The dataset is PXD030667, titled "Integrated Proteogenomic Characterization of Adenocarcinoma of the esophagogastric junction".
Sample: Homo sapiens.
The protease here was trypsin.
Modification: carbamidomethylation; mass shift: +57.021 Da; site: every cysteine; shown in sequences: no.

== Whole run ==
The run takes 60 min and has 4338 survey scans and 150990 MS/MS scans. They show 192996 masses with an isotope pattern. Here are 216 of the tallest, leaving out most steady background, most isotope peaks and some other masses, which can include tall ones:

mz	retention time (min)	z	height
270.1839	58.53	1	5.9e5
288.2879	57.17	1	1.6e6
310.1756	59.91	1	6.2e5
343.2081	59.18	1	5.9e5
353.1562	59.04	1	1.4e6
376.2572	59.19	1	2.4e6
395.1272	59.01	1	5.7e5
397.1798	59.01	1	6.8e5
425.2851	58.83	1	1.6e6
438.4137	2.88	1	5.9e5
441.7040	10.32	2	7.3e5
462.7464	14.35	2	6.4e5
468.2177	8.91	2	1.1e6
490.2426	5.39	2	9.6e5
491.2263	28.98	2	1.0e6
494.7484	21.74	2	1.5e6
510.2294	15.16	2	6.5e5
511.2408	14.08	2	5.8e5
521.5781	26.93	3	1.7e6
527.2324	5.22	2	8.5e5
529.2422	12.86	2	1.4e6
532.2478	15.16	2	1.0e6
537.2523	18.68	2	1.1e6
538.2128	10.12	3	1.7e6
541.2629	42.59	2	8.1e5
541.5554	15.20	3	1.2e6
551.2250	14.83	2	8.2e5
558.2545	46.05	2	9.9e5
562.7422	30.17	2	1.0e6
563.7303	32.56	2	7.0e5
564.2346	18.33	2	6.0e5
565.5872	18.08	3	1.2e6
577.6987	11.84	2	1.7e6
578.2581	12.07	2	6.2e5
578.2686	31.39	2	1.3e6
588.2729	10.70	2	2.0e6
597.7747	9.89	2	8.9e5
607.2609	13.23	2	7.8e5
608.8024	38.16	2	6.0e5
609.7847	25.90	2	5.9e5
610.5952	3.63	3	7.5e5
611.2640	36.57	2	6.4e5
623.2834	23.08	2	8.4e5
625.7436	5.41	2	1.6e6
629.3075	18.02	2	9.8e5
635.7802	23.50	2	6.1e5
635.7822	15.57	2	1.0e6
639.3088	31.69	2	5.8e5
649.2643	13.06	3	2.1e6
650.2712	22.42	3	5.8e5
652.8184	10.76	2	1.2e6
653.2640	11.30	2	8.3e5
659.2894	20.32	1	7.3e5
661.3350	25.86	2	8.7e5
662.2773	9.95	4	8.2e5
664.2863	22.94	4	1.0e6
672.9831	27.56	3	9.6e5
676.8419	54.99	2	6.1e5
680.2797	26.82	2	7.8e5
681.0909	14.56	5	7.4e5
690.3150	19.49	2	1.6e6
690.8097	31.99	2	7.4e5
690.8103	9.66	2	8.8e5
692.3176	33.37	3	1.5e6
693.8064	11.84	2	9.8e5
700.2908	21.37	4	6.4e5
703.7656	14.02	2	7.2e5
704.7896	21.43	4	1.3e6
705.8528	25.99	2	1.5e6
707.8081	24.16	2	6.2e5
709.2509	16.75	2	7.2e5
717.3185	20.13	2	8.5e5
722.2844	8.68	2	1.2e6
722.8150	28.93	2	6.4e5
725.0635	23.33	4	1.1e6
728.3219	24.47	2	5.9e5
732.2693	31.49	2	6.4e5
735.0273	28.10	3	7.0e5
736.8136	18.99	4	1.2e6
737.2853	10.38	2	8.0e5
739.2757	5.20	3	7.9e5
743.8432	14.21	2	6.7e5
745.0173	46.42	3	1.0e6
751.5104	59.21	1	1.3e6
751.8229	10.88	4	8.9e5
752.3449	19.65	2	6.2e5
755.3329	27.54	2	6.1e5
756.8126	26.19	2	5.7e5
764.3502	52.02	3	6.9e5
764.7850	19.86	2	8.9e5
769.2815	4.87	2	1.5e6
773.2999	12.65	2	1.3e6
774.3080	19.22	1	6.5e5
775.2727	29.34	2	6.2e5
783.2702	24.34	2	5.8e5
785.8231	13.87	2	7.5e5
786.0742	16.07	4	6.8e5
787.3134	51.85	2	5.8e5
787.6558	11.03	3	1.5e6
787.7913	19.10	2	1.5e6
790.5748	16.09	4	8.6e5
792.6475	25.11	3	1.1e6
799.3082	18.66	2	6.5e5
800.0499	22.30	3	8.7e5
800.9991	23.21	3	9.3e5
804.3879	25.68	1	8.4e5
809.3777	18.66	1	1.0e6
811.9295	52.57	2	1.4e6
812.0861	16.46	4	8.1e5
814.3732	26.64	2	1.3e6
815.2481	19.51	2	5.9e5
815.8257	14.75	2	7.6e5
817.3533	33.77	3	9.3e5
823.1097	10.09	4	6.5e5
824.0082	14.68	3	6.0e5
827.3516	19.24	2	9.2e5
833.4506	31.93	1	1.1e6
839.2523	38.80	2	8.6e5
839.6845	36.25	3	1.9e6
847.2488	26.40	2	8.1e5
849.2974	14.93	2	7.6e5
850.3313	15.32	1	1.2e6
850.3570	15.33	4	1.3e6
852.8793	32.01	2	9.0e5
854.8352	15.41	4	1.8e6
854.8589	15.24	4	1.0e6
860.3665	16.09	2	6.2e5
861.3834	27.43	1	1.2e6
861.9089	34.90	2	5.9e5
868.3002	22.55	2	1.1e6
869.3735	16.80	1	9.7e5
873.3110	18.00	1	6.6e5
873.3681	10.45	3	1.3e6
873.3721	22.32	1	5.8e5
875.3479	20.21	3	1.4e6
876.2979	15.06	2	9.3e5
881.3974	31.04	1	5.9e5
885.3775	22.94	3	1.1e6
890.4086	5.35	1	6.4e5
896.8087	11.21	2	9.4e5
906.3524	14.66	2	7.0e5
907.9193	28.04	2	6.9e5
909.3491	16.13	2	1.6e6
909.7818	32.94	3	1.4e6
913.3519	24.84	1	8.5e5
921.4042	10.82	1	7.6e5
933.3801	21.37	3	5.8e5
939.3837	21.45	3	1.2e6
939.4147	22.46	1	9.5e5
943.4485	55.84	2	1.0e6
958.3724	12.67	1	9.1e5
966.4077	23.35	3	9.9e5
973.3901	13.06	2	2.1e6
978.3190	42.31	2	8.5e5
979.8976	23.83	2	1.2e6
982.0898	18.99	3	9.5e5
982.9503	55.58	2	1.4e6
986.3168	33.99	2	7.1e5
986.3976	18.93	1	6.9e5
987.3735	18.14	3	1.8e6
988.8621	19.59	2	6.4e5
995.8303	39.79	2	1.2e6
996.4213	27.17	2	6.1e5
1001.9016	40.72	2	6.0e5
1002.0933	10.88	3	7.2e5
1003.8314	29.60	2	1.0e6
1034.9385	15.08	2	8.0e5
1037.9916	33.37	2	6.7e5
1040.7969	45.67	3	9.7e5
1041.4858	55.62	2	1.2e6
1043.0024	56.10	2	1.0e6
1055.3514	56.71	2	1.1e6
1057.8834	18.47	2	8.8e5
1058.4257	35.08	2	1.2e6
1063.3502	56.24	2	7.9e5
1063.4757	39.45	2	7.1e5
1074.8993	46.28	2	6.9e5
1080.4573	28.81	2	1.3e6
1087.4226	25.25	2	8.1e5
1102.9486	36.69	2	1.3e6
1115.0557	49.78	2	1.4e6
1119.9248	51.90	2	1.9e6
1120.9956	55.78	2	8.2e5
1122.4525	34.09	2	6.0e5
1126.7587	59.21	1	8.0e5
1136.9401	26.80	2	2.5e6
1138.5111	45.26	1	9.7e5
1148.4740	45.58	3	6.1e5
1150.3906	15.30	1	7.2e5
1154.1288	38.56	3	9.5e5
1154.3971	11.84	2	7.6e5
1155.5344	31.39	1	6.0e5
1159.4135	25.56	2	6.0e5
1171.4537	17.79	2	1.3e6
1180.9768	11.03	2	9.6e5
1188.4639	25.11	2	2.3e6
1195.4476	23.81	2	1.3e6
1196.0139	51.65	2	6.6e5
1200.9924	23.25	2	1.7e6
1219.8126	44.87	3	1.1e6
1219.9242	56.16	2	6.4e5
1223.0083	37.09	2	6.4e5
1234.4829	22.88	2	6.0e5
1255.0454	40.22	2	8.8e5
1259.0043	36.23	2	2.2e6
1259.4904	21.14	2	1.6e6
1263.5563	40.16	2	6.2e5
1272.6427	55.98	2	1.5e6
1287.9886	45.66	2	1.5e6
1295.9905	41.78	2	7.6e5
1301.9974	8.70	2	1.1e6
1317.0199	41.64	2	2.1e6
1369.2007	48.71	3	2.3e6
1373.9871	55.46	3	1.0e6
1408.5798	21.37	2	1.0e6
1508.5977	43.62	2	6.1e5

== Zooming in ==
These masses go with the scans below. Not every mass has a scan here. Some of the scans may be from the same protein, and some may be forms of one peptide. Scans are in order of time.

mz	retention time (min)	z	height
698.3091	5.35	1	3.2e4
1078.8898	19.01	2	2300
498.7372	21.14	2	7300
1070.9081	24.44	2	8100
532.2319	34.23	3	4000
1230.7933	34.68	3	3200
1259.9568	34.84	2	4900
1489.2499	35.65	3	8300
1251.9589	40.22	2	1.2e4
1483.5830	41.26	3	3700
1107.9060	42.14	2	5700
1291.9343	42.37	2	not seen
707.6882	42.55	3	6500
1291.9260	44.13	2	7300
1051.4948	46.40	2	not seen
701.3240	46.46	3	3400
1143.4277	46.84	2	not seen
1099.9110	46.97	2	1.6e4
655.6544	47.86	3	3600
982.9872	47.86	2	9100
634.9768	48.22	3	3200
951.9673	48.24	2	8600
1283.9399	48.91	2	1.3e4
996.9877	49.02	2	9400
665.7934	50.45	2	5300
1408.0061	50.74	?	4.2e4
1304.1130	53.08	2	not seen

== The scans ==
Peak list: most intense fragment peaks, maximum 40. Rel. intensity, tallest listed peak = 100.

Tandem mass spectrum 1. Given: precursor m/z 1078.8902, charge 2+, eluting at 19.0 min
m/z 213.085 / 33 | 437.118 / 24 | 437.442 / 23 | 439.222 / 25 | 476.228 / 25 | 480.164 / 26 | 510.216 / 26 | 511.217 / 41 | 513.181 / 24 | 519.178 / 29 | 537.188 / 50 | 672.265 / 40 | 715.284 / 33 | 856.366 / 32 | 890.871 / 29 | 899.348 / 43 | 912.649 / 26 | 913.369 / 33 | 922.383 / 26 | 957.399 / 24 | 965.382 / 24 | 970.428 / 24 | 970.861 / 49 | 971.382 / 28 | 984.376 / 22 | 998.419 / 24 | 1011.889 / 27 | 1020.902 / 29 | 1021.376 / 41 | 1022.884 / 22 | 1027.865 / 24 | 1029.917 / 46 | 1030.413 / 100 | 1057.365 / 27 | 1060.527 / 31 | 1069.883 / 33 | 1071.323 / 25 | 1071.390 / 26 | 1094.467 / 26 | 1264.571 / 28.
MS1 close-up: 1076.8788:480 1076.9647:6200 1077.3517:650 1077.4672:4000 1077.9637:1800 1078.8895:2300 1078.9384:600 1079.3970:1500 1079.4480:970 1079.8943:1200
Assignments:
prec-H3PO4(2+) M+1	1030.413
y16(2+)	970.861
prec-H3PO4(2+)	1029.917
prec-H2O(2+)	1069.883
y4	510.216
y17-H3PO4(2+)	965.382
Proposed sequence: ESPDGSYTEEQS(+79.97)QESEM(+15.99)K (prob. 35%); or ESPDGSYTEEQSQES(+79.97)EM(+15.99)K (prob. 10%); or ESPDGSY(+79.97)TEEQSQESEM(+15.99)K (prob. 10%); or none of these (prob. 45%)
These differ only in where the modification sits.

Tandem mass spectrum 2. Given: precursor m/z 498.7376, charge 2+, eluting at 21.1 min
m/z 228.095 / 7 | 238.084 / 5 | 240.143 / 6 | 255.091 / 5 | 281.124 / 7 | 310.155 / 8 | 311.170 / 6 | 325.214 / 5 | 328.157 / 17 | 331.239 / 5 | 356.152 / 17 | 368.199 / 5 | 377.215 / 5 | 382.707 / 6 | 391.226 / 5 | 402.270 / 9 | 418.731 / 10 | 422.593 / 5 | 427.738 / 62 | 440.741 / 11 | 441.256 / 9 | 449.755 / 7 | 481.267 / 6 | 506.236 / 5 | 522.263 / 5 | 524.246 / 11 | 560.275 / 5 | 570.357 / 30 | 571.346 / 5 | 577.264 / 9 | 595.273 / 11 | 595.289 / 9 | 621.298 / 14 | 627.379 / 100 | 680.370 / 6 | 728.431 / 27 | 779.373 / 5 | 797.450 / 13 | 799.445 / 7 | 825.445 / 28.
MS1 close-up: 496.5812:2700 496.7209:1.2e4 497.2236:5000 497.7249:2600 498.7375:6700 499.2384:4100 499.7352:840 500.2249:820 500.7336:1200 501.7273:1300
Assignments:
y7	627.379
y6	570.357
y8	728.431
y9-H3PO4	797.450
y4	402.270
prec-H3PO4(2+)	449.755
int(APAA)	311.170
y3	331.239
Proposed sequence: TS(+79.97)TGAPAAIK (prob. 65%); or T(+79.97)STGAPAAIK (prob. 35%)
These differ only in where the modification sits.

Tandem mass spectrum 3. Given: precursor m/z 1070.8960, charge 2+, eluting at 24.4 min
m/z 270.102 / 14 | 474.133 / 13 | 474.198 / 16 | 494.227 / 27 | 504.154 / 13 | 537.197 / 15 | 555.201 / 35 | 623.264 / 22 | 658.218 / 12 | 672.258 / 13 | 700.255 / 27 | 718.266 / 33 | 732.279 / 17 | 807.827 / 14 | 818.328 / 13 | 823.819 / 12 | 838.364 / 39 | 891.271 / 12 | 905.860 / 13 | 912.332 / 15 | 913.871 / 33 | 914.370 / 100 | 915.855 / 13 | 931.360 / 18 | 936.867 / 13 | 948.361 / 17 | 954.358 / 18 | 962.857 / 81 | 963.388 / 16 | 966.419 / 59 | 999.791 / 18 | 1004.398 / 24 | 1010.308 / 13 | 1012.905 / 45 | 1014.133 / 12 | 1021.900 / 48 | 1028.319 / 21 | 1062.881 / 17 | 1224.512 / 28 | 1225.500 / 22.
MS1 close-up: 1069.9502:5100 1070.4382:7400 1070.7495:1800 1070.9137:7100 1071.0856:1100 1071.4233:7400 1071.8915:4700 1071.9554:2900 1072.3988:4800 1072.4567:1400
Assignments:
y16(2+)	962.857
y8	966.419
prec-H3PO4(2+)	1021.900
y7	838.364
b6-H3PO4	555.201
y16-H3PO4(2+)	913.871
b7-H3PO4	718.266
y10	1224.512
y4	494.227
y5	623.264
b9-H2O	1028.319
y16-NH3(2+)	954.358
b9-H3PO4	948.361
y14-H3PO4(2+)	807.827
Proposed sequence: ESPDGS(+79.97)YTEEQSQESEMK (prob. 85%); or ESPDGSYT(+79.97)EEQSQESEMK (prob. 15%)
These differ only in where the modification sits.

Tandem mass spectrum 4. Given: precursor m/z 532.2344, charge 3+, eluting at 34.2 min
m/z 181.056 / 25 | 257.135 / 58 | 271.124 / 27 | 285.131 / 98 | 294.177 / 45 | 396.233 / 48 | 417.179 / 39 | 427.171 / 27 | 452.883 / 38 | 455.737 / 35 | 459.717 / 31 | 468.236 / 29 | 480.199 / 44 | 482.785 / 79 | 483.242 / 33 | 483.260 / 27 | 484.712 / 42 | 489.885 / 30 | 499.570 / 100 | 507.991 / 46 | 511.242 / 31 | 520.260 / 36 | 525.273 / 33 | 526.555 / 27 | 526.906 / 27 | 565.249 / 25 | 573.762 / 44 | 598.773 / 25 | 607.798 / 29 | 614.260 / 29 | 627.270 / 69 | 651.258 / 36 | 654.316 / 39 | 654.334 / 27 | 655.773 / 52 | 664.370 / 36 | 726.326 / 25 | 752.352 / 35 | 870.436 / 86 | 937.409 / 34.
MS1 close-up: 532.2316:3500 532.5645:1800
Assignments:
prec-H3PO4(3+)	499.570
b2	285.131
y7-H3PO4	870.436
b5	627.270
a2	257.135
y10(2+)	655.773
y2	294.177
int(PMNH)	480.199
y7(2+)	484.712
b7-H3PO4(2+)	417.179
b10(2+)	651.258
y5	664.370
prec-NH3(3+)	526.555
Proposed sequence: HFPMNHS(+79.97)LQEFK (prob. 90%)

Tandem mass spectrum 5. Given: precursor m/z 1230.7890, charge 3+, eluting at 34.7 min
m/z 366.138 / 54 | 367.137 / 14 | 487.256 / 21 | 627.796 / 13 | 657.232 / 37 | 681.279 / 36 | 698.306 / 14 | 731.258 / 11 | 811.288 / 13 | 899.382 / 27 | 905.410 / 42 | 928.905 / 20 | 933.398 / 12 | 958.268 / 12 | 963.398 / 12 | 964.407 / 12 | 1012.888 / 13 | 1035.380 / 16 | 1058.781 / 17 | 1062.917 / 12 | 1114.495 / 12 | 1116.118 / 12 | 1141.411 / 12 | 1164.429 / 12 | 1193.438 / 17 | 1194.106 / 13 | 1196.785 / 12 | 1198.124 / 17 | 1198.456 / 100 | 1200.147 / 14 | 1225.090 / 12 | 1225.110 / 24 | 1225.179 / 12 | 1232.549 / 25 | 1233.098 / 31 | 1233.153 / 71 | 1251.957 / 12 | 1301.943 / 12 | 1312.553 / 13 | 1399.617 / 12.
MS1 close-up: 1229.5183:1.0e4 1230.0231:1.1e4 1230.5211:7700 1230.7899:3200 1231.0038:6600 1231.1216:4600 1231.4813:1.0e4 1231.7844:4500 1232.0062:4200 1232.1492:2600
Assignments:
b6	681.279
prec-NH3(3+)	1225.110
y5	487.256
prec-H3PO4(3+)	1198.124
b17(2+)	1035.380
y14(2+)	811.288
b21(2+)	1251.957
b10-NH3	1164.429
Proposed sequence: DDEAHLQEDQGEEECFHDCSAS(+79.97)FEEEPGADK (prob. 45%); or DDEAHLQEDQGEEECFHDCS(+79.97)ASFEEEPGADK (prob. 5%); or none of these (prob. 50%)
These differ only in where the modification sits.

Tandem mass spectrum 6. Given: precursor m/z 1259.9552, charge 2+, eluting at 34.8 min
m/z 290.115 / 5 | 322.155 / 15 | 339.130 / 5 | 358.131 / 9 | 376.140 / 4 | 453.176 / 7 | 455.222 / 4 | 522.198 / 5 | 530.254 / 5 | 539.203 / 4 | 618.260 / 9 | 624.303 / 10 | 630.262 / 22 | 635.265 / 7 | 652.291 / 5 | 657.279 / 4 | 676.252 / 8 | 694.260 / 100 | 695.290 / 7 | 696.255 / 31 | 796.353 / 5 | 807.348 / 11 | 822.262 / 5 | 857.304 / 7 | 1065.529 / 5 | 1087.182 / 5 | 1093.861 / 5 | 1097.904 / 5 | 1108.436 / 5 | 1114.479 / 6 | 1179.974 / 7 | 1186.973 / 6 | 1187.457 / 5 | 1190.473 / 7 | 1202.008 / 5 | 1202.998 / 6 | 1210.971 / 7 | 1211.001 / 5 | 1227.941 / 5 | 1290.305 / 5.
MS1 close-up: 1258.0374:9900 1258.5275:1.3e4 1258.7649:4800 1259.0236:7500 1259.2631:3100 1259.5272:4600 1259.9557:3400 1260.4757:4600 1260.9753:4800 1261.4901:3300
Assignments:
y5	694.260
y5-CH4SO	630.262
y2	322.155
y6	807.348
b4-H2O	358.131
y5-H2O	676.252
b6-NH3	635.265
prec-H3PO4(2+)	1210.971
b6	652.291
b8	796.353
y9	1108.436
b11	1187.457
b4	376.140
b5	539.203
Proposed sequence: SNSSYLGSDEM(+15.99)GS(+79.97)GDELPCDM(+15.99)R (prob. 80%); or SNSSYLGS(+79.97)DEM(+15.99)GSGDELPCDM(+15.99)R (prob. 10%)
These differ only in where the modification sits.

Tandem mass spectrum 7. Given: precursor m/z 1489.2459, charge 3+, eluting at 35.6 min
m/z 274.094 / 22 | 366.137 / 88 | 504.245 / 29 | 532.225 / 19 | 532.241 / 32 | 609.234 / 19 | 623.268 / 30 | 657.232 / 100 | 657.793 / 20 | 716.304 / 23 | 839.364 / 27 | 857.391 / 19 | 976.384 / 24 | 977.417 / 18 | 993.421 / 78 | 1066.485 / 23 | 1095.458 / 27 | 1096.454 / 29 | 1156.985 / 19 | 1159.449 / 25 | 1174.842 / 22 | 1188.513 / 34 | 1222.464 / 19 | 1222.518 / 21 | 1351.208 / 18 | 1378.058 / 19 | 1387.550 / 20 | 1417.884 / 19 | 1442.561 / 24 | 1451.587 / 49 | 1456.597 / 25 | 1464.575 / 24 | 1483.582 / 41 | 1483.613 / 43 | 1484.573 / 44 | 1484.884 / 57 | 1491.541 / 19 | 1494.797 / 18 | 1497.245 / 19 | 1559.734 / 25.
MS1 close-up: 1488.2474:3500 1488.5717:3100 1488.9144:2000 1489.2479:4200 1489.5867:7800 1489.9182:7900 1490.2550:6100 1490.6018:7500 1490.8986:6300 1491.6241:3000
Assignments:
b9	993.421
prec-NH3(3+)	1483.582
b5-NH3	532.241
y5	623.268
y9 M+1	1096.454
y9	1095.458
prec-H3PO4(3+)	1456.597
b9-NH3	976.384
b22-H3PO4(2+)	1222.518
Proposed sequence: QSGLYDSQNPPTVNNCAQDRES(+79.97)PDGS(+79.97)YTEEQSQESEMK (prob. 20%); or QSGLYDSQNPPTVNNCAQDRES(+79.97)PDGSYT(+79.97)EEQSQESEMK (prob. 10%); or QSGLYDSQNPPTVNNCAQDRES(+79.97)PDGSY(+79.97)TEEQSQESEMK (prob. 5%); or QSGLYDSQNPPTVNNCAQDRES(+79.97)PDGSYTEEQS(+79.97)QESEMK (prob. 5%); or none of these (prob. 60%)
These differ only in where the modification sits.

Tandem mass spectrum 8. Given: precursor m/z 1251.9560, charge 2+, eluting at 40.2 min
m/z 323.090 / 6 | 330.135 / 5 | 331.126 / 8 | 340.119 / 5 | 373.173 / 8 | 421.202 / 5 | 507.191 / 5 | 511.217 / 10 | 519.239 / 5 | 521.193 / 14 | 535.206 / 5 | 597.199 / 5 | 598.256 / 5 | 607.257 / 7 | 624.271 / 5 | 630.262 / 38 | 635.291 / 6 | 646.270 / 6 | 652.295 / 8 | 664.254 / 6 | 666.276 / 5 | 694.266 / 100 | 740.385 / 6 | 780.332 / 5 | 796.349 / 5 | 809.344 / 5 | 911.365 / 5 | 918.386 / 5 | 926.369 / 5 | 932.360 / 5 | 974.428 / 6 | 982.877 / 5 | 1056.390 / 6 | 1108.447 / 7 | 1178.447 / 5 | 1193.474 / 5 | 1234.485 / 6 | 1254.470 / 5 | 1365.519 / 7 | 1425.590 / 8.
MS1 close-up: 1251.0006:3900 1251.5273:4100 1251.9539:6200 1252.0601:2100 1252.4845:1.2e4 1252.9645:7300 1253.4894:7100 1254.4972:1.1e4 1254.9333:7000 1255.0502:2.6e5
Assignments:
y5	694.266
int(LGSD)	373.173
b6	652.295
y12-H3PO4	1365.519
y9	1108.447
y11-H3PO4	1234.485
b8	796.349
y7-H2O	918.386
Proposed sequence: SNSSYLGSDEMGS(+79.97)GDELPCDM(+15.99)R (prob. 90%)

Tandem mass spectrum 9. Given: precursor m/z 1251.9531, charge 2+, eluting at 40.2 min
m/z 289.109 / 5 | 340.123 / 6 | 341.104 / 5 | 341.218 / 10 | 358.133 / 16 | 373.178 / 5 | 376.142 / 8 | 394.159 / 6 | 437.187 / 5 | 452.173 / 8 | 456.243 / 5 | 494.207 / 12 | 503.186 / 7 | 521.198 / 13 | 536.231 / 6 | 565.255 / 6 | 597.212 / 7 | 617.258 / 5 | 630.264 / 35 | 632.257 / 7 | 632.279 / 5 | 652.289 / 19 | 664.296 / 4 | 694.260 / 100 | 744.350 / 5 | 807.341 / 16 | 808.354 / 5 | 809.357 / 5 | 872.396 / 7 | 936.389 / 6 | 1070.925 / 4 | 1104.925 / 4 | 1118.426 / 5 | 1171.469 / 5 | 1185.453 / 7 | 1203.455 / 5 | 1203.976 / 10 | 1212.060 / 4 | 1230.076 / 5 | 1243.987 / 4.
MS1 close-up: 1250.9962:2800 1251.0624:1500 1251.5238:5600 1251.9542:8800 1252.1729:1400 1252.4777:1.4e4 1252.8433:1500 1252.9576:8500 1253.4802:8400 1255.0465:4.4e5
Assignments:
y5	694.260
y5-CH4SO	630.264
b6	652.289
b4-H2O	358.133
y6	807.341
b5-H2O	521.198
b4	376.142
int(NSSY)	452.173
y4	597.212
y7	936.389
b11	1171.469
b3	289.109
y3-CH4SO	373.178
y3	437.187
Proposed sequence: SNSSYLGSDEMGS(+79.97)GDELPCDM(+15.99)R (prob. 75%); or SNSSYLGS(+79.97)DEMGSGDELPCDM(+15.99)R (prob. 15%)
These differ only in where the modification sits.

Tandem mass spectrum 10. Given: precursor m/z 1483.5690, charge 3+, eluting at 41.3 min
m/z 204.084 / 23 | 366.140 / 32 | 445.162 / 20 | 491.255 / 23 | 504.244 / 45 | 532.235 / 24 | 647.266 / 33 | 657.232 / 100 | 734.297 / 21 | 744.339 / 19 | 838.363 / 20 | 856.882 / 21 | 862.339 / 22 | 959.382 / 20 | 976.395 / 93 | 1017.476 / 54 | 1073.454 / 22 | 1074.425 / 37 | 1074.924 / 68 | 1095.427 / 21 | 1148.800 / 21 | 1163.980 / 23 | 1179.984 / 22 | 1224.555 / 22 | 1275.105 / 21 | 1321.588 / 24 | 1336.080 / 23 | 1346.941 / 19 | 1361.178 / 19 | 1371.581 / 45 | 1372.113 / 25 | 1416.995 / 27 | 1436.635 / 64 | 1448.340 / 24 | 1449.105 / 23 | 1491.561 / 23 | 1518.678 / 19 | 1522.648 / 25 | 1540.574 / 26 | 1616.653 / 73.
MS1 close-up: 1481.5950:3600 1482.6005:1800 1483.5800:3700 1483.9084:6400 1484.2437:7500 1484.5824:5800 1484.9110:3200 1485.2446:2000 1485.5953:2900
Assignments:
b9	976.395
a5	504.244
b6	647.266
y23-H2O(2+)	1416.995
y26-H3PO4(2+)	1540.574
b5	532.235
b10	1073.454
b7	734.297
y7	838.363
b9-NH3	959.382
Proposed sequence: (-17.03)-QSGLYDSQNPPTVNNCAQDRES(+79.97)PDGS(+79.97)YTEEQSQESEMK (prob. 15%); or (-17.03)-QSGLYDSQNPPTVNNCAQDRES(+79.97)PDGSYT(+79.97)EEQSQESEMK (prob. 10%); or (-17.03)-QSGLYDSQNPPTVNNCAQDRES(+79.97)PDGSYTEEQSQES(+79.97)EMK (prob. 5%); or (-17.03)-QSGLYDSQNPPTVNNCAQDRES(+79.97)PDGSY(+79.97)TEEQSQESEMK (prob. 5%); or none of these (prob. 65%)
These differ only in where the modification sits.

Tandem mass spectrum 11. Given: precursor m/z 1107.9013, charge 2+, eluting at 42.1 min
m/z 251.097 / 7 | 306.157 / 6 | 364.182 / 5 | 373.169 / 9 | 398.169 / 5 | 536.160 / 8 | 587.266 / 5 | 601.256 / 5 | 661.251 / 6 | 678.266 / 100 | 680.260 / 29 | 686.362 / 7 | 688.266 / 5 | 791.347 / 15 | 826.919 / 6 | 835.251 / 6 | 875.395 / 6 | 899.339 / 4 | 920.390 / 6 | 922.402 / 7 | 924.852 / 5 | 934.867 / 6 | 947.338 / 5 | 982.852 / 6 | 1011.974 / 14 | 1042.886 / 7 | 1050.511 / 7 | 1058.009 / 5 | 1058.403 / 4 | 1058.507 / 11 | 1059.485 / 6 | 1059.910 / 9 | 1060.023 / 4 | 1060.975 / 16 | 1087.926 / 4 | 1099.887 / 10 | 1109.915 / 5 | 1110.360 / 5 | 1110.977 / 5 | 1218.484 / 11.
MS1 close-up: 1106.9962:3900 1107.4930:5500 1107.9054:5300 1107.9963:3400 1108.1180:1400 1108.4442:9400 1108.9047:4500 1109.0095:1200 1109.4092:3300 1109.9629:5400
Assignments:
y5	678.266
y6	791.347
y11-H3PO4	1218.484
int(LGSD)	373.169
b2	251.097
y2	306.157
y17(2+)	982.852
y7	920.390
b3	364.182
b8	899.339
Proposed sequence: SYLGSDEM(+15.99)GS(+79.97)GDELPCDMR (prob. 90%)

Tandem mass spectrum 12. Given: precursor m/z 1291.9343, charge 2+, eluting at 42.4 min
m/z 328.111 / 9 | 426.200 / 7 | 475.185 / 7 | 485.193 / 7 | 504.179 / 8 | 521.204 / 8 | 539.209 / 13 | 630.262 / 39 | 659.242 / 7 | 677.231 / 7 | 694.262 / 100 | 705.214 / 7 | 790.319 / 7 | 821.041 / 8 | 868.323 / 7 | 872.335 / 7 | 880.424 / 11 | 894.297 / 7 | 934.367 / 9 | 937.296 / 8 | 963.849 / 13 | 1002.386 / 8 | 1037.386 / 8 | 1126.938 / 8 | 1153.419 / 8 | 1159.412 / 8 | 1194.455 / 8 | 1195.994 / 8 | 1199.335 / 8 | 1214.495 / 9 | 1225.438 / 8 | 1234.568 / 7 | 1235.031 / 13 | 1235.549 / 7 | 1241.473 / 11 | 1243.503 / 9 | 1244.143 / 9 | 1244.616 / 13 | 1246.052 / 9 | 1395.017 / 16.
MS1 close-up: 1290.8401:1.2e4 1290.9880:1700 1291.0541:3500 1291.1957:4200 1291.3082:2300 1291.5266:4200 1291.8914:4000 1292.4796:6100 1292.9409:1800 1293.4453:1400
Assignments:
y5	694.262
y5-CH4SO	630.262
b5	539.209
b5-H2O	521.204
y5-NH3	677.231
y6-NH3	790.319
Proposed sequence: SNSSYLGS(+79.97)DEMGS(+79.97)GDELPCDM(+15.99)R (prob. 45%); or S(+79.97)NSSYLGSDEMGS(+79.97)GDELPCDM(+15.99)R (prob. 5%); or none of these (prob. 50%)
These differ only in where the modification sits.

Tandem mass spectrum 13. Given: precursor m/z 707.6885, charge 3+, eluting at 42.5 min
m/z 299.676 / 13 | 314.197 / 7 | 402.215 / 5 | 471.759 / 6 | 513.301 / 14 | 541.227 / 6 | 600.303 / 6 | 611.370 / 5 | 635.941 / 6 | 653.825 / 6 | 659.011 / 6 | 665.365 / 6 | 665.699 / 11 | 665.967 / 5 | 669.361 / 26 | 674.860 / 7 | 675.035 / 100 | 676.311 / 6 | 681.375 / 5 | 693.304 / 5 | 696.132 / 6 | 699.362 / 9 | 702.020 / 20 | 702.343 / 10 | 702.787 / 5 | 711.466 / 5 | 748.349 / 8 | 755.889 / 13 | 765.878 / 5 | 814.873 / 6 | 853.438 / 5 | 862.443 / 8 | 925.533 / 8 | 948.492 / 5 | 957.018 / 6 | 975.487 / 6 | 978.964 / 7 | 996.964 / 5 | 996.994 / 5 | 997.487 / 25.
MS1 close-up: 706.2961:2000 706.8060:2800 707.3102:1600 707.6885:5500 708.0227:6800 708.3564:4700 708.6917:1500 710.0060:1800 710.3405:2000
Assignments:
prec-H3PO4(3+)	675.035
prec-NH3(3+)	702.020
b5	513.301
y14-H3PO4(2+)	755.889
y5-H3PO4(2+)	299.676
y13-H3PO4(2+)	699.362
y13(2+)	748.349
b9	925.533
y2-NH3	314.197
y18(2+)	996.994
Proposed sequence: KGVDLLLEGVQGESS(+79.97)PTRR (prob. 75%); or KGVDLLLEGVQGESSPT(+79.97)RR (prob. 5%); or KGVDLLLEGVQGES(+79.97)SPTRR (prob. 5%)
These differ only in where the modification sits.

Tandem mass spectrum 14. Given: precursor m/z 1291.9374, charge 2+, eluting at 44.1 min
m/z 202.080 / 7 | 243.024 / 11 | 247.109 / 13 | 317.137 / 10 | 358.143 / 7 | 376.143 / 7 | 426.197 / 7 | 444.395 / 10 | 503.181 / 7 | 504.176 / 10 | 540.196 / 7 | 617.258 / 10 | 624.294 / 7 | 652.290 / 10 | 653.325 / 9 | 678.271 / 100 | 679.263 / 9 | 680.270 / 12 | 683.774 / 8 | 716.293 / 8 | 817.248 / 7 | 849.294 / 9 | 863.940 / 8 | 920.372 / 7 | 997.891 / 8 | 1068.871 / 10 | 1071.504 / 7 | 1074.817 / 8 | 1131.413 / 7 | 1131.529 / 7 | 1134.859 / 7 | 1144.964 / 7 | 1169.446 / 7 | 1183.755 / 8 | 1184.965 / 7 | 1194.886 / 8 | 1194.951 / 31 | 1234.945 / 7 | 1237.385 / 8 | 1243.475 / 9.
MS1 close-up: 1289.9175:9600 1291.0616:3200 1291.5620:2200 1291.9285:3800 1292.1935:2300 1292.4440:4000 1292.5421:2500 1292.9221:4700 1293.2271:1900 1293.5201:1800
Assignments:
y5	678.271
b6	652.290
b2	202.080
b4	376.143
a6	624.294
b11-H3PO4	1169.446
Proposed sequence: SNSSYLGS(+79.97)DEM(+15.99)GS(+79.97)GDELPCDMR (prob. 55%); or none of these (prob. 45%)

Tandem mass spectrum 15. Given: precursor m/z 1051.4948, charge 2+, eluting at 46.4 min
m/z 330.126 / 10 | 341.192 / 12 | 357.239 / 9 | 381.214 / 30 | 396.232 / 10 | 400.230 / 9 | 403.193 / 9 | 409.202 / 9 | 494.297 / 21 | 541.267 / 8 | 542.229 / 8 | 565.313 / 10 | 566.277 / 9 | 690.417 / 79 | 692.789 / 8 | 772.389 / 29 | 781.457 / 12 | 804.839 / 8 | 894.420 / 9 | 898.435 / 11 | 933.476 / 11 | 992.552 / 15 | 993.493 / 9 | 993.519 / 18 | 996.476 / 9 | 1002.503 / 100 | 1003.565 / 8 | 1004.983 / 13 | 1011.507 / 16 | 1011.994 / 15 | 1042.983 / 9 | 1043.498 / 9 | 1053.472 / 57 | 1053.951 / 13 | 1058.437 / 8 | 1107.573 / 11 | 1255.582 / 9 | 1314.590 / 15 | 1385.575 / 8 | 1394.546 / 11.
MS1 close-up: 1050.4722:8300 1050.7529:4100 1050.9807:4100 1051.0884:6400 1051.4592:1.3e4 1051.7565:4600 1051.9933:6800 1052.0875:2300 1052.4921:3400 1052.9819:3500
Assignments:
prec-H3PO4(2+)	1002.503
y6	690.417
y3	381.214
b7	772.389
y4	494.297
b13-H3PO4	1314.590
b13-H2O	1394.546
b9-H3PO4	898.435
y11-H2O	1255.582
prec-NH3(2+)	1042.983
y16(2+)	894.420
b15(2+)	804.839
Proposed sequence: AQDTISRGS(+79.97)DDSVPVISFK (prob. 80%); or none of these (prob. 20%)

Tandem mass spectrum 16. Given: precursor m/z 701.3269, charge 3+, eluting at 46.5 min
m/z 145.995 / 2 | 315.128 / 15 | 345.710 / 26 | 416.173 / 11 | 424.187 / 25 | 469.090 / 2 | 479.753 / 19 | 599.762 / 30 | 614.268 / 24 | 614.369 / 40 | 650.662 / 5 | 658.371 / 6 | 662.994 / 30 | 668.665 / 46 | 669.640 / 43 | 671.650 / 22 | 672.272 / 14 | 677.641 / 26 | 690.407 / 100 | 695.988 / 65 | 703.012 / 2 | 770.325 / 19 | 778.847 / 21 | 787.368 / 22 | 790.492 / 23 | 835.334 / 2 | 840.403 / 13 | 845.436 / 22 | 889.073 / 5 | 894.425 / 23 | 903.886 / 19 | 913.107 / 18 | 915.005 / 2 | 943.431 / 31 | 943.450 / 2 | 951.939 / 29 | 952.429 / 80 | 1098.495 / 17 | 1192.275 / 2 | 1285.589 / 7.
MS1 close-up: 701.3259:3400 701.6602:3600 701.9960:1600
Assignments:
y6	690.407
prec-H3PO4(3+)	668.665
y17-NH3(2+)	943.431
y17(2+)	951.939
y6(2+)	345.710
y16(2+)	894.425
y16-H3PO4(2+)	845.436
y14(2+)	787.368
y14-NH3(2+)	778.847
b3	315.128
b4	416.173
Proposed sequence: AQDTISRGSDDS(+79.97)VPVISFK (prob. 40%); or AQDTISRGS(+79.97)DDSVPVISFK (prob. 30%); or AQDTIS(+79.97)RGSDDSVPVISFK (prob. 20%)
These differ only in where the modification sits.

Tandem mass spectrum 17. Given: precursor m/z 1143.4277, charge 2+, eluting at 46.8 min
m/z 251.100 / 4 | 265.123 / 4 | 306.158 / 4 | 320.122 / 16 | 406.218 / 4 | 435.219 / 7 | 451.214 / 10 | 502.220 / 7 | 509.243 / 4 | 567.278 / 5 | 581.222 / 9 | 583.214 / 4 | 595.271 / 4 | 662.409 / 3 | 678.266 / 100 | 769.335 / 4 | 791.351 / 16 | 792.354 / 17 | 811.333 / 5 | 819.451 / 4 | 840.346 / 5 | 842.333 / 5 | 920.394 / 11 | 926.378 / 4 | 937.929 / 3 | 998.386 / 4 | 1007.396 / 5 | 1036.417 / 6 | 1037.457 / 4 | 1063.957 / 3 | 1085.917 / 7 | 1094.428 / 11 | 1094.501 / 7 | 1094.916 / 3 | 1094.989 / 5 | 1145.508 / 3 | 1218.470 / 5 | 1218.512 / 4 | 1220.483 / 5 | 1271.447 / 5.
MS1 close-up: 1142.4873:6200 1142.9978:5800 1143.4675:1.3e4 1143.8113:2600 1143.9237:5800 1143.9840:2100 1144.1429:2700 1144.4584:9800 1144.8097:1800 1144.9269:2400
Relative to scan 11, the neutral mass is about 71.05 Da heavier. The peaks in common include that scan's y2, y5, y6 and y7.
Assignments:
y5	678.266
y6 M+1	792.354
y6	791.351
b3-H2O	320.122
prec-H3PO4(2+)	1094.428
y7	920.394
b4	451.214
y4	581.222
a6	567.278
y11-H3PO4	1218.470
y18-H3PO4(2+)	1007.396
y2	306.158
int(SY)	251.100
b6	595.271
Proposed sequence: SSYLGSDEMGS(+79.97)GDELPCDMR (prob. 90%)

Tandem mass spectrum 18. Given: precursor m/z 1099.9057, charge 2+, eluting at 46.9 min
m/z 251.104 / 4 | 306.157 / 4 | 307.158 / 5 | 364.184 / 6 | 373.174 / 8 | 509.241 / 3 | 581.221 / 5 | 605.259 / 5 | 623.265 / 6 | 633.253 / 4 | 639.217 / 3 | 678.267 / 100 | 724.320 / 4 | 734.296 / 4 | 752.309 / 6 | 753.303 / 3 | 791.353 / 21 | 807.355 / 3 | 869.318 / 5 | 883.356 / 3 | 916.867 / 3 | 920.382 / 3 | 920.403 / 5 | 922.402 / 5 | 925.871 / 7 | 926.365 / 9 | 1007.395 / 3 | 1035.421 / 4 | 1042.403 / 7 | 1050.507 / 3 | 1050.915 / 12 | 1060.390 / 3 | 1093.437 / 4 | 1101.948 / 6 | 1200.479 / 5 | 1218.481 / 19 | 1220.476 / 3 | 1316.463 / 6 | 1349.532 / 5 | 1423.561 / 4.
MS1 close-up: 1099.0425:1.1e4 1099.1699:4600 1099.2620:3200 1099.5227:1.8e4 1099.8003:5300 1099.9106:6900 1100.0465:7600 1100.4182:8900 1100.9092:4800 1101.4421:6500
Against scan 11, the neutral mass is about 15.99 Da lighter. The peaks in common include scan 11's b2, b3, y2, y5, y6 and y7. Moved by the same mass: scan 11's b8 to 883.356.
Assignments:
y5	678.267
y6	791.353
y11-H3PO4	1218.481
prec-H3PO4(2+)	1050.915
y17-H3PO4(2+) M+1	926.365
int(LGSD)	373.174
y17-H3PO4(2+)	925.871
b6	623.265
b7	752.309
b3	364.184
y11	1316.463
y16-H3PO4(2+)	869.318
y7	920.403
y12-H3PO4	1349.532
y4	581.221
b6-H2O	605.259
y8	1035.421
y2	306.157
b14-H3PO4	1423.561
b7-H2O	734.296
b2	251.104
b8	883.356
y18-H3PO4(2+)	1007.395
Proposed sequence: SYLGSDEMGS(+79.97)GDELPCDMR (prob. 99%)

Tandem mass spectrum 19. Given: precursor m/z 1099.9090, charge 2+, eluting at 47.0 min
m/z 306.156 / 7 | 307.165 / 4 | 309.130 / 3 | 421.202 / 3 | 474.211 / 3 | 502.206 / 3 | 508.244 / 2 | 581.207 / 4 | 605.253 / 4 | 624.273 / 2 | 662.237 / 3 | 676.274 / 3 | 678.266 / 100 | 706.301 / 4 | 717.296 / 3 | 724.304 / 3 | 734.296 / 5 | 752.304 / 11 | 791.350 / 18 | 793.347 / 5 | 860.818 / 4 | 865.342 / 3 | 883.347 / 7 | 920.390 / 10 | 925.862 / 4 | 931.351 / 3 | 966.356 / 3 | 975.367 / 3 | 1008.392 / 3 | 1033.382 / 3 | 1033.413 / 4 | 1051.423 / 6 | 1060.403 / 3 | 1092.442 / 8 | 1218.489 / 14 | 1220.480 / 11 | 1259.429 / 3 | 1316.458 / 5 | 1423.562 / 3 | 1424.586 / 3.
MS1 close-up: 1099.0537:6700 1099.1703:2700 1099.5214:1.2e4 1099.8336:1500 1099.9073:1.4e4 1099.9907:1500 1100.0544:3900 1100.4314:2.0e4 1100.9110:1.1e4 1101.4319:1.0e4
Same precursor as scan 18 and at about the same time. Shared peaks include scan 18's b7, b8, y2, y4, y5, y6, y7 and y11.
Assignments:
y5	678.266
y6	791.350
y11-H3PO4	1218.489
b7	752.304
y7	920.390
y9	1092.442
b8	883.347
y2	306.156
b7-H2O	734.296
y11	1316.458
b6-H2O	605.253
y4	581.207
y17-H3PO4(2+)	925.862
y17-NH3(2+)	966.356
y10	1259.429
b4	421.202
b8-H2O	865.342
b14-H3PO4	1423.562
b5	508.244
Proposed sequence: SYLGSDEMGS(+79.97)GDELPCDMR (prob. 99%)

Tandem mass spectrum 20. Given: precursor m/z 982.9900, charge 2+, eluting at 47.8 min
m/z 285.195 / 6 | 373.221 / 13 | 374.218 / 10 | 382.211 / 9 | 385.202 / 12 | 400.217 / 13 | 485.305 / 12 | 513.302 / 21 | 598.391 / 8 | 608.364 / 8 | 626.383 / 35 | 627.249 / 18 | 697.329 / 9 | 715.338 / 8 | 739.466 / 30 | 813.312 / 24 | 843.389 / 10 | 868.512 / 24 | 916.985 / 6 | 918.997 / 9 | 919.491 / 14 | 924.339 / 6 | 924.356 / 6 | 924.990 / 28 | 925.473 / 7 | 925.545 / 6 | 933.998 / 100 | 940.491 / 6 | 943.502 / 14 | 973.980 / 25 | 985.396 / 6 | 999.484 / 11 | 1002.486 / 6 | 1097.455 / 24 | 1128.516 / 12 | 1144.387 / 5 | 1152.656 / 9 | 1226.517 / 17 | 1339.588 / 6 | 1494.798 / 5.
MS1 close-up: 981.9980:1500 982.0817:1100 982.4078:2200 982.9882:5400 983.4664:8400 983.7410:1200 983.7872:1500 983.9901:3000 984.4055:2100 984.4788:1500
Assignments:
prec-H3PO4(2+)	933.998
b6	626.383
b7	739.466
prec-H2O(2+)	973.980
b8	868.512
y10	1097.455
y7	813.312
b5	513.302
y5	627.249
y11	1226.517
b4	400.217
y3	373.221
y11-H3PO4	1128.516
a5	485.305
y10-H3PO4	999.484
y8-H3PO4	843.389
b4-H2O	382.211
b11	1152.656
y7-H3PO4	715.338
a6	598.391
b9	925.545
b3	285.195
y8-NH3	924.339
y12	1339.588
b15-H3PO4	1494.798
Proposed sequence: KGVDLLLEGVQGESS(+79.97)PTR (prob. 90%); or KGVDLLLEGVQGES(+79.97)SPTR (prob. 10%)
These differ only in where the modification sits.

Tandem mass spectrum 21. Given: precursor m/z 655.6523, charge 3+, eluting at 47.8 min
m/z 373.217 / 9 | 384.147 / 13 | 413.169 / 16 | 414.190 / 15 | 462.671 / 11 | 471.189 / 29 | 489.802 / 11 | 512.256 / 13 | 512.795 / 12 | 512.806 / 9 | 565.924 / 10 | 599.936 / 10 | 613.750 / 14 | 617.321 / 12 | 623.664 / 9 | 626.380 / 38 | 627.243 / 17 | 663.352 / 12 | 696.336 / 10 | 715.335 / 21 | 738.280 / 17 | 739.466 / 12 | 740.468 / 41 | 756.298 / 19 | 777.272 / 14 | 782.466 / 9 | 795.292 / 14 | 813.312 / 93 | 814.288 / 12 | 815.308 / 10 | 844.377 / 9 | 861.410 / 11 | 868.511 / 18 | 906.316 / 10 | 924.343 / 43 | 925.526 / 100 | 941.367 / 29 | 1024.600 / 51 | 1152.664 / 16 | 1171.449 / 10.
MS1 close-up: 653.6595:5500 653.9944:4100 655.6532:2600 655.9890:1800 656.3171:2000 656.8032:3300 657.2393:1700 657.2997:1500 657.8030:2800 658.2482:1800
The same neutral mass as scan 20, at another charge and at about the same time. The peaks in common include scan 20's b6, b7, b8, b9, b11, y3, y5 and y7.
Assignments:
b9	925.526
y7	813.312
b10	1024.600
y8-NH3	924.343
b6	626.380
y8(2+)	471.189
y8	941.367
y7-H3PO4	715.335
y6	756.298
b8	868.511
y5	627.243
y6-H2O	738.280
b11	1152.664
y7-H2O	795.292
y11(2+)	613.750
b7	739.466
y8-NH3(2+)	462.671
b10(2+)	512.806
y3	373.217
Proposed sequence: KGVDLLLEGVQGESS(+79.97)PTR (prob. 85%); or KGVDLLLEGVQGES(+79.97)SPTR (prob. 10%)
These differ only in where the modification sits.

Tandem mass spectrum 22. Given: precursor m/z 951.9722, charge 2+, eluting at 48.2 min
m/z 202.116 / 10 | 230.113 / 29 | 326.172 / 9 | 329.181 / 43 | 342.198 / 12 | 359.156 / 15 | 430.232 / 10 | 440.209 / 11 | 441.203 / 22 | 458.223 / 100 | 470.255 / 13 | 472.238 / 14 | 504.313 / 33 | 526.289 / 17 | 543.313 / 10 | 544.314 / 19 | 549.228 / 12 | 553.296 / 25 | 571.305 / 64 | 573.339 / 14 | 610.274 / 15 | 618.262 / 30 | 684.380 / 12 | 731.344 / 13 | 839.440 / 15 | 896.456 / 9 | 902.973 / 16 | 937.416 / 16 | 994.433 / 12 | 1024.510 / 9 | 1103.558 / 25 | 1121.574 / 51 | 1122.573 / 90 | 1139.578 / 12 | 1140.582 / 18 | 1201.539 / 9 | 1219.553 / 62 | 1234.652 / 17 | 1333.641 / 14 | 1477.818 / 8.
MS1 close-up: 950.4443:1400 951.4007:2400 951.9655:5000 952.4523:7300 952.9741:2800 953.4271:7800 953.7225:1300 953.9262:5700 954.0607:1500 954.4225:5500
Assignments:
b4	458.223
b5	571.305
y10	1219.553
y10-H3PO4	1121.574
b3	329.181
y4	504.313
b2	230.113
b5-H2O	553.296
b4-NH3	441.203
y11-H3PO4	1234.652
prec-H3PO4(2+)	902.973
y7	937.416
y10(2+)	610.274
y7-H3PO4	839.440
y5-H3PO4	573.339
int(QVEI)	470.255
y8	994.433
int(VEI)	342.198
b6	684.380
b4-H2O	440.209
a5	543.313
a2	202.116
y9-H3PO4	1024.510
y8-H3PO4	896.456
y10-H2O	1201.539
Proposed sequence: TQVEILPQGHES(+79.97)PIFK (prob. 99%)

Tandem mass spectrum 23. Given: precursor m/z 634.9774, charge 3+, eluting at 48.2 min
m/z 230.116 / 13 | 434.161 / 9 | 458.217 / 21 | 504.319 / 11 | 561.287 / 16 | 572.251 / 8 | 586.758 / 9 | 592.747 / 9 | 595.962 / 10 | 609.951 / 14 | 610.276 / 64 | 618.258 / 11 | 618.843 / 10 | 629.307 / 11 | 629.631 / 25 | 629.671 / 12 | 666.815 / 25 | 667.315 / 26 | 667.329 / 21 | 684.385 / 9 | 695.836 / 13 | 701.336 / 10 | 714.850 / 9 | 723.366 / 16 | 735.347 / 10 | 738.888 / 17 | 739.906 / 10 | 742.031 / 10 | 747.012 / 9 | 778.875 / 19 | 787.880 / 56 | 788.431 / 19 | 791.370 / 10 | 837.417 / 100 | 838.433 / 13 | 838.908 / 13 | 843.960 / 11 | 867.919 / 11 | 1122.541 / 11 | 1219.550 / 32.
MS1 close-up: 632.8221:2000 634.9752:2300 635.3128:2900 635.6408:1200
Same neutral mass as scan 22, at another charge and at about the same time. Shared peaks include that scan's b2, b4, b6, y4, y10 and y10(2+).
Assignments:
y14(2+)	837.417
y10(2+)	610.276
y13(2+)	787.880
y10	1219.550
y11(2+) M+1	667.315
y11(2+)	666.815
b4	458.217
y13-H2O(2+)	778.875
y14-H3PO4(2+)	788.431
y13-H3PO4(2+)	738.888
y12(2+)	723.366
y10-H3PO4(2+)	561.287
b2	230.116
y4	504.319
prec-NH3(3+)	629.307
b6	684.385
y12-NH3(2+)	714.850
Proposed sequence: TQVEILPQGHES(+79.97)PIFK (prob. 90%)

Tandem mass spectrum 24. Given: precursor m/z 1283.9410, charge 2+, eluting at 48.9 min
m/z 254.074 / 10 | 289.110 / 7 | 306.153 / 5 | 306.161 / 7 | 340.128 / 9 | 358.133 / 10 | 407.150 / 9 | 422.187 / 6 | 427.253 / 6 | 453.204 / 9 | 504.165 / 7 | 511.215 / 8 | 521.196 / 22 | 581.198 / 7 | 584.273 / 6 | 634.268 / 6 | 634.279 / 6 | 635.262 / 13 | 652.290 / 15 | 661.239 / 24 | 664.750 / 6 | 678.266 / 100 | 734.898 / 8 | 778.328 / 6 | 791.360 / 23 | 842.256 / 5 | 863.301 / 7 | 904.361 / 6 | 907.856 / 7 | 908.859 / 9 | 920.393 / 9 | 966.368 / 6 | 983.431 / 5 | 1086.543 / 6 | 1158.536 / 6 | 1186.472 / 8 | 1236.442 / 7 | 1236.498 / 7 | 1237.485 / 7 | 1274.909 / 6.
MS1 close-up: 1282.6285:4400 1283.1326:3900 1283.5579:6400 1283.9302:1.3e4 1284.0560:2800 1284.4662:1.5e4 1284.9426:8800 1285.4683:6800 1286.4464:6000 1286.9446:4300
Against scan 17, the neutral mass is about 281.03 Da heavier. Shared peaks include scan 17's y2, y5, y6 and y7.
Assignments:
y5	678.266
y5-NH3	661.239
y6	791.360
b5-H2O	521.196
b6	652.290
b6-NH3	635.262
b4-H2O	358.133
y7	920.393
b3	289.110
y2	306.161
b6-H2O	634.279
b8-H3PO4	778.328
Proposed sequence: SNSSYLGS(+79.97)DEMGS(+79.97)GDELPCDMR (prob. 75%); or SNSS(+79.97)YLGS(+79.97)DEMGSGDELPCDMR (prob. 5%); or none of these (prob. 20%)
These differ only in where the modification sits.

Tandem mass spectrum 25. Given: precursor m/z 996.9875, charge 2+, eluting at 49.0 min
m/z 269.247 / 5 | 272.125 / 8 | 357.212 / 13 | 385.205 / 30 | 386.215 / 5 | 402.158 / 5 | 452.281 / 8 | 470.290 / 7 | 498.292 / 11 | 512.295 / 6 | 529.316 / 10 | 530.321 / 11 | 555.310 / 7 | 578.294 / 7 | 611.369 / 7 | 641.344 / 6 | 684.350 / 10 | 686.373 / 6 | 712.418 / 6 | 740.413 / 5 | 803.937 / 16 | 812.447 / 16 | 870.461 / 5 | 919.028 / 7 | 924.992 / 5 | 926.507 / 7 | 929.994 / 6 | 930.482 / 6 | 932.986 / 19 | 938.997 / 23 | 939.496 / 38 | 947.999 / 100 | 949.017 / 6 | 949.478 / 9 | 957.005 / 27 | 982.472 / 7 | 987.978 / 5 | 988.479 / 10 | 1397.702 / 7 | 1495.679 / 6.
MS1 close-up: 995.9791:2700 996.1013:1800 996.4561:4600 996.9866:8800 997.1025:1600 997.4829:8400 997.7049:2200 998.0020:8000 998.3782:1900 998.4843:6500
Assignments:
prec-H3PO4(2+)	947.999
b4	385.205
a4	357.212
b5	498.292
prec-NH3(2+)	988.479
y4	529.316
b3	272.125
b6	611.369
a5	470.290
y13-H3PO4	1397.702
y11-H3PO4(2+)	578.294
a7	712.418
y13	1495.679
y4-NH3	512.295
b7	740.413
int(QGES)	402.158
prec-H2O(2+)	987.978
Proposed sequence: GVDLLLEGVQGESS(+79.97)PTRR (prob. 75%); or GVDLLLEGVQGES(+79.97)SPTRR (prob. 15%)
These differ only in where the modification sits.

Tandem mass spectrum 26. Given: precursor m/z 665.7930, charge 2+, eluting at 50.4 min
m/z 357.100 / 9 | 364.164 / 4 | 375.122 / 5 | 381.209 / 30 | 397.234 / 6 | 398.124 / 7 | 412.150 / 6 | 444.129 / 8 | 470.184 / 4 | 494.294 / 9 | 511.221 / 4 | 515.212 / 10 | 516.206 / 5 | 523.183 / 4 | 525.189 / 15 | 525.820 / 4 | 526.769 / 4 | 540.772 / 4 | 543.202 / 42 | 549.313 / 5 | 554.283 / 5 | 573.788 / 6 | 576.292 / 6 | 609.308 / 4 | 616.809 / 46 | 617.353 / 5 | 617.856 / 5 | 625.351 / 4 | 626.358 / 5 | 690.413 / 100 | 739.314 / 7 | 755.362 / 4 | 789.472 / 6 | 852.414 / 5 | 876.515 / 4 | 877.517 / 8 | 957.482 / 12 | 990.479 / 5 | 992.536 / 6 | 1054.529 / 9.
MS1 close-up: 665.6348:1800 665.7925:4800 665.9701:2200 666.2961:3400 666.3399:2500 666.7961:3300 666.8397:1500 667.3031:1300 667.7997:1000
Assignments:
y6	690.413
prec-H3PO4(2+)	616.809
b6-H3PO4	543.202
y3	381.209
y4	494.294
b4-H3PO4	357.100
b5-H3PO4	444.129
b8-H3PO4	739.314
y7	789.472
b9-H3PO4	852.414
y8	876.515
Proposed sequence: GS(+79.97)DDSVPVISFK (prob. 80%); or GSDDS(+79.97)VPVISFK (prob. 10%)
These differ only in where the modification sits.

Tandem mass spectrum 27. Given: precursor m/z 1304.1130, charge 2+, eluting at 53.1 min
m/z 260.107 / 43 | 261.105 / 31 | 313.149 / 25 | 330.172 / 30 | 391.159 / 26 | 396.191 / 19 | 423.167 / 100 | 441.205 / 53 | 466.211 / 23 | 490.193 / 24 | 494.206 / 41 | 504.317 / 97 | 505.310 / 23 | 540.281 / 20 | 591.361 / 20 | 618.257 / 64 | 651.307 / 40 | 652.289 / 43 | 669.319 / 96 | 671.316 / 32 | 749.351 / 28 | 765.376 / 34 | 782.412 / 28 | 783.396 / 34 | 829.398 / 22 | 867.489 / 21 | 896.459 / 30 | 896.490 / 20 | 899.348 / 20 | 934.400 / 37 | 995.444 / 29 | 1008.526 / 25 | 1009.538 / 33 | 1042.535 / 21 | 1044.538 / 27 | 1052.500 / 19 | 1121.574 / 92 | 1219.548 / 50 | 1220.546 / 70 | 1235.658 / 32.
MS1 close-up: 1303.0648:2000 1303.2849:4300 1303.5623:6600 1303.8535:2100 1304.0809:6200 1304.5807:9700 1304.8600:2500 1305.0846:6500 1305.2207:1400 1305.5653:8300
Against scan 22, this peptide measures about 704.28 Da heavier. Shared peaks include that scan's y4 and y10. Moved by the same mass: that scan's b2 to 934.400 (b8 here).
Assignments:
b3	423.167
y4	504.317
int(PNTQVE)	669.319
y10-H3PO4	1121.574
y10 M+1	1220.546
int(PNTQ)	441.205
y10	1219.548
b2	260.107
b4	494.206
b8	934.400
y5	671.316
y8-H3PO4	896.459
int(PNT)	313.149
y18-H3PO4(2+)	1008.526
a4	466.211
int(PNTQV)	540.281
Proposed sequence: MQYAPNTQVEILPQGHES(+79.97)PIFK (prob. 90%)

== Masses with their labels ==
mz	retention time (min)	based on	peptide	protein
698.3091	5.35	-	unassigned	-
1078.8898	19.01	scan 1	ESPDGSYTEEQS(+79.97)QESEM(+15.99)K (only a guess)	FNBP1, if the peptide is right
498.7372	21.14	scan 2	TS(+79.97)TGAPAAIK (site uncertain)	CAPG
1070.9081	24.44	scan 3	ESPDGS(+79.97)YTEEQSQESEMK (site uncertain)	FNBP1
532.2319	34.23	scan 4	HFPMNHS(+79.97)LQEFK	PREX1
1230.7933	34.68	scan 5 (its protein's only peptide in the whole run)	DDEAHLQEDQGEEECFHDCSAS(+79.97)FEEEPGADK (only a guess)	TTC1, if the peptide is right (rests on one peptide)
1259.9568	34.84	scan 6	SNSSYLGSDEM(+15.99)GS(+79.97)GDELPCDM(+15.99)R (site uncertain)	PREX1
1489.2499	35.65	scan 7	QSGLYDSQNPPTVNNCAQDRES(+79.97)PDGS(+79.97)YTEEQSQESEMK (only a guess)	FNBP1, if the peptide is right
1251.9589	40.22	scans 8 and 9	SNSSYLGSDEMGS(+79.97)GDELPCDM(+15.99)R	PREX1
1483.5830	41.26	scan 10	(-17.03)-QSGLYDSQNPPTVNNCAQDRES(+79.97)PDGS(+79.97)YTEEQSQESEMK (only a guess)	FNBP1, if the peptide is right
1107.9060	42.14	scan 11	SYLGSDEM(+15.99)GS(+79.97)GDELPCDMR	PREX1
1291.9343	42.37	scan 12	SNSSYLGS(+79.97)DEMGS(+79.97)GDELPCDM(+15.99)R (only a guess)	PREX1, if the peptide is right
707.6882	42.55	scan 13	KGVDLLLEGVQGESS(+79.97)PTRR (site uncertain)	RPS6KC1
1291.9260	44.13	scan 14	SNSSYLGS(+79.97)DEM(+15.99)GS(+79.97)GDELPCDMR (uncertain)	PREX1, if the peptide is right
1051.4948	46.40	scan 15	AQDTISRGS(+79.97)DDSVPVISFK (uncertain)	RPS6KC1, if the peptide is right
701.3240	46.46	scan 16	AQDTISRGSDDS(+79.97)VPVISFK (site uncertain)	RPS6KC1
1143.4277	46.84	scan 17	SSYLGSDEMGS(+79.97)GDELPCDMR	PREX1
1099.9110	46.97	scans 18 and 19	SYLGSDEMGS(+79.97)GDELPCDMR	PREX1
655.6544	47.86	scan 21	KGVDLLLEGVQGESS(+79.97)PTR (site uncertain)	RPS6KC1
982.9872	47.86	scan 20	KGVDLLLEGVQGESS(+79.97)PTR (site uncertain)	RPS6KC1
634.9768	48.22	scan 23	TQVEILPQGHES(+79.97)PIFK	CAPG
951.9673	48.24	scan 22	TQVEILPQGHES(+79.97)PIFK	CAPG
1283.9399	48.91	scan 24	SNSSYLGS(+79.97)DEMGS(+79.97)GDELPCDMR (uncertain)	PREX1, if the peptide is right
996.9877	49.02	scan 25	GVDLLLEGVQGESS(+79.97)PTRR (site uncertain)	RPS6KC1
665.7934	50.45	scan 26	GS(+79.97)DDSVPVISFK (site uncertain)	RPS6KC1
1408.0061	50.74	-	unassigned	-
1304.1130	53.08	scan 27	MQYAPNTQVEILPQGHES(+79.97)PIFK	CAPG

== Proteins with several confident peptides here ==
- Scans 2, 22, 23 and 27: 3 peptides of Macrophage-capping protein (CAPG, P40121). These scans cover residues 128-137 and 320-341 of its 348 residues.
- Scans 4, 6, 8, 9, 11, 17, 18 and 19: 4 peptides of Phosphatidylinositol 3,4,5-trisphosphate-dependent Rac exchanger 1 protein (PREX1, Q8TCU6). These scans cover residues 1188-1209 and 1250-1261 of its 1659 residues. Scans 12, 14 and 24 may belong here too.
- Scans 13, 16, 20, 21, 25 and 26: 5 peptides of Ribosomal protein S6 kinase delta-1 (RPS6KC1, Q96S38). These scans cover residues 268-286 and 656-674 of its 1066 residues. Scan 15 may belong here too.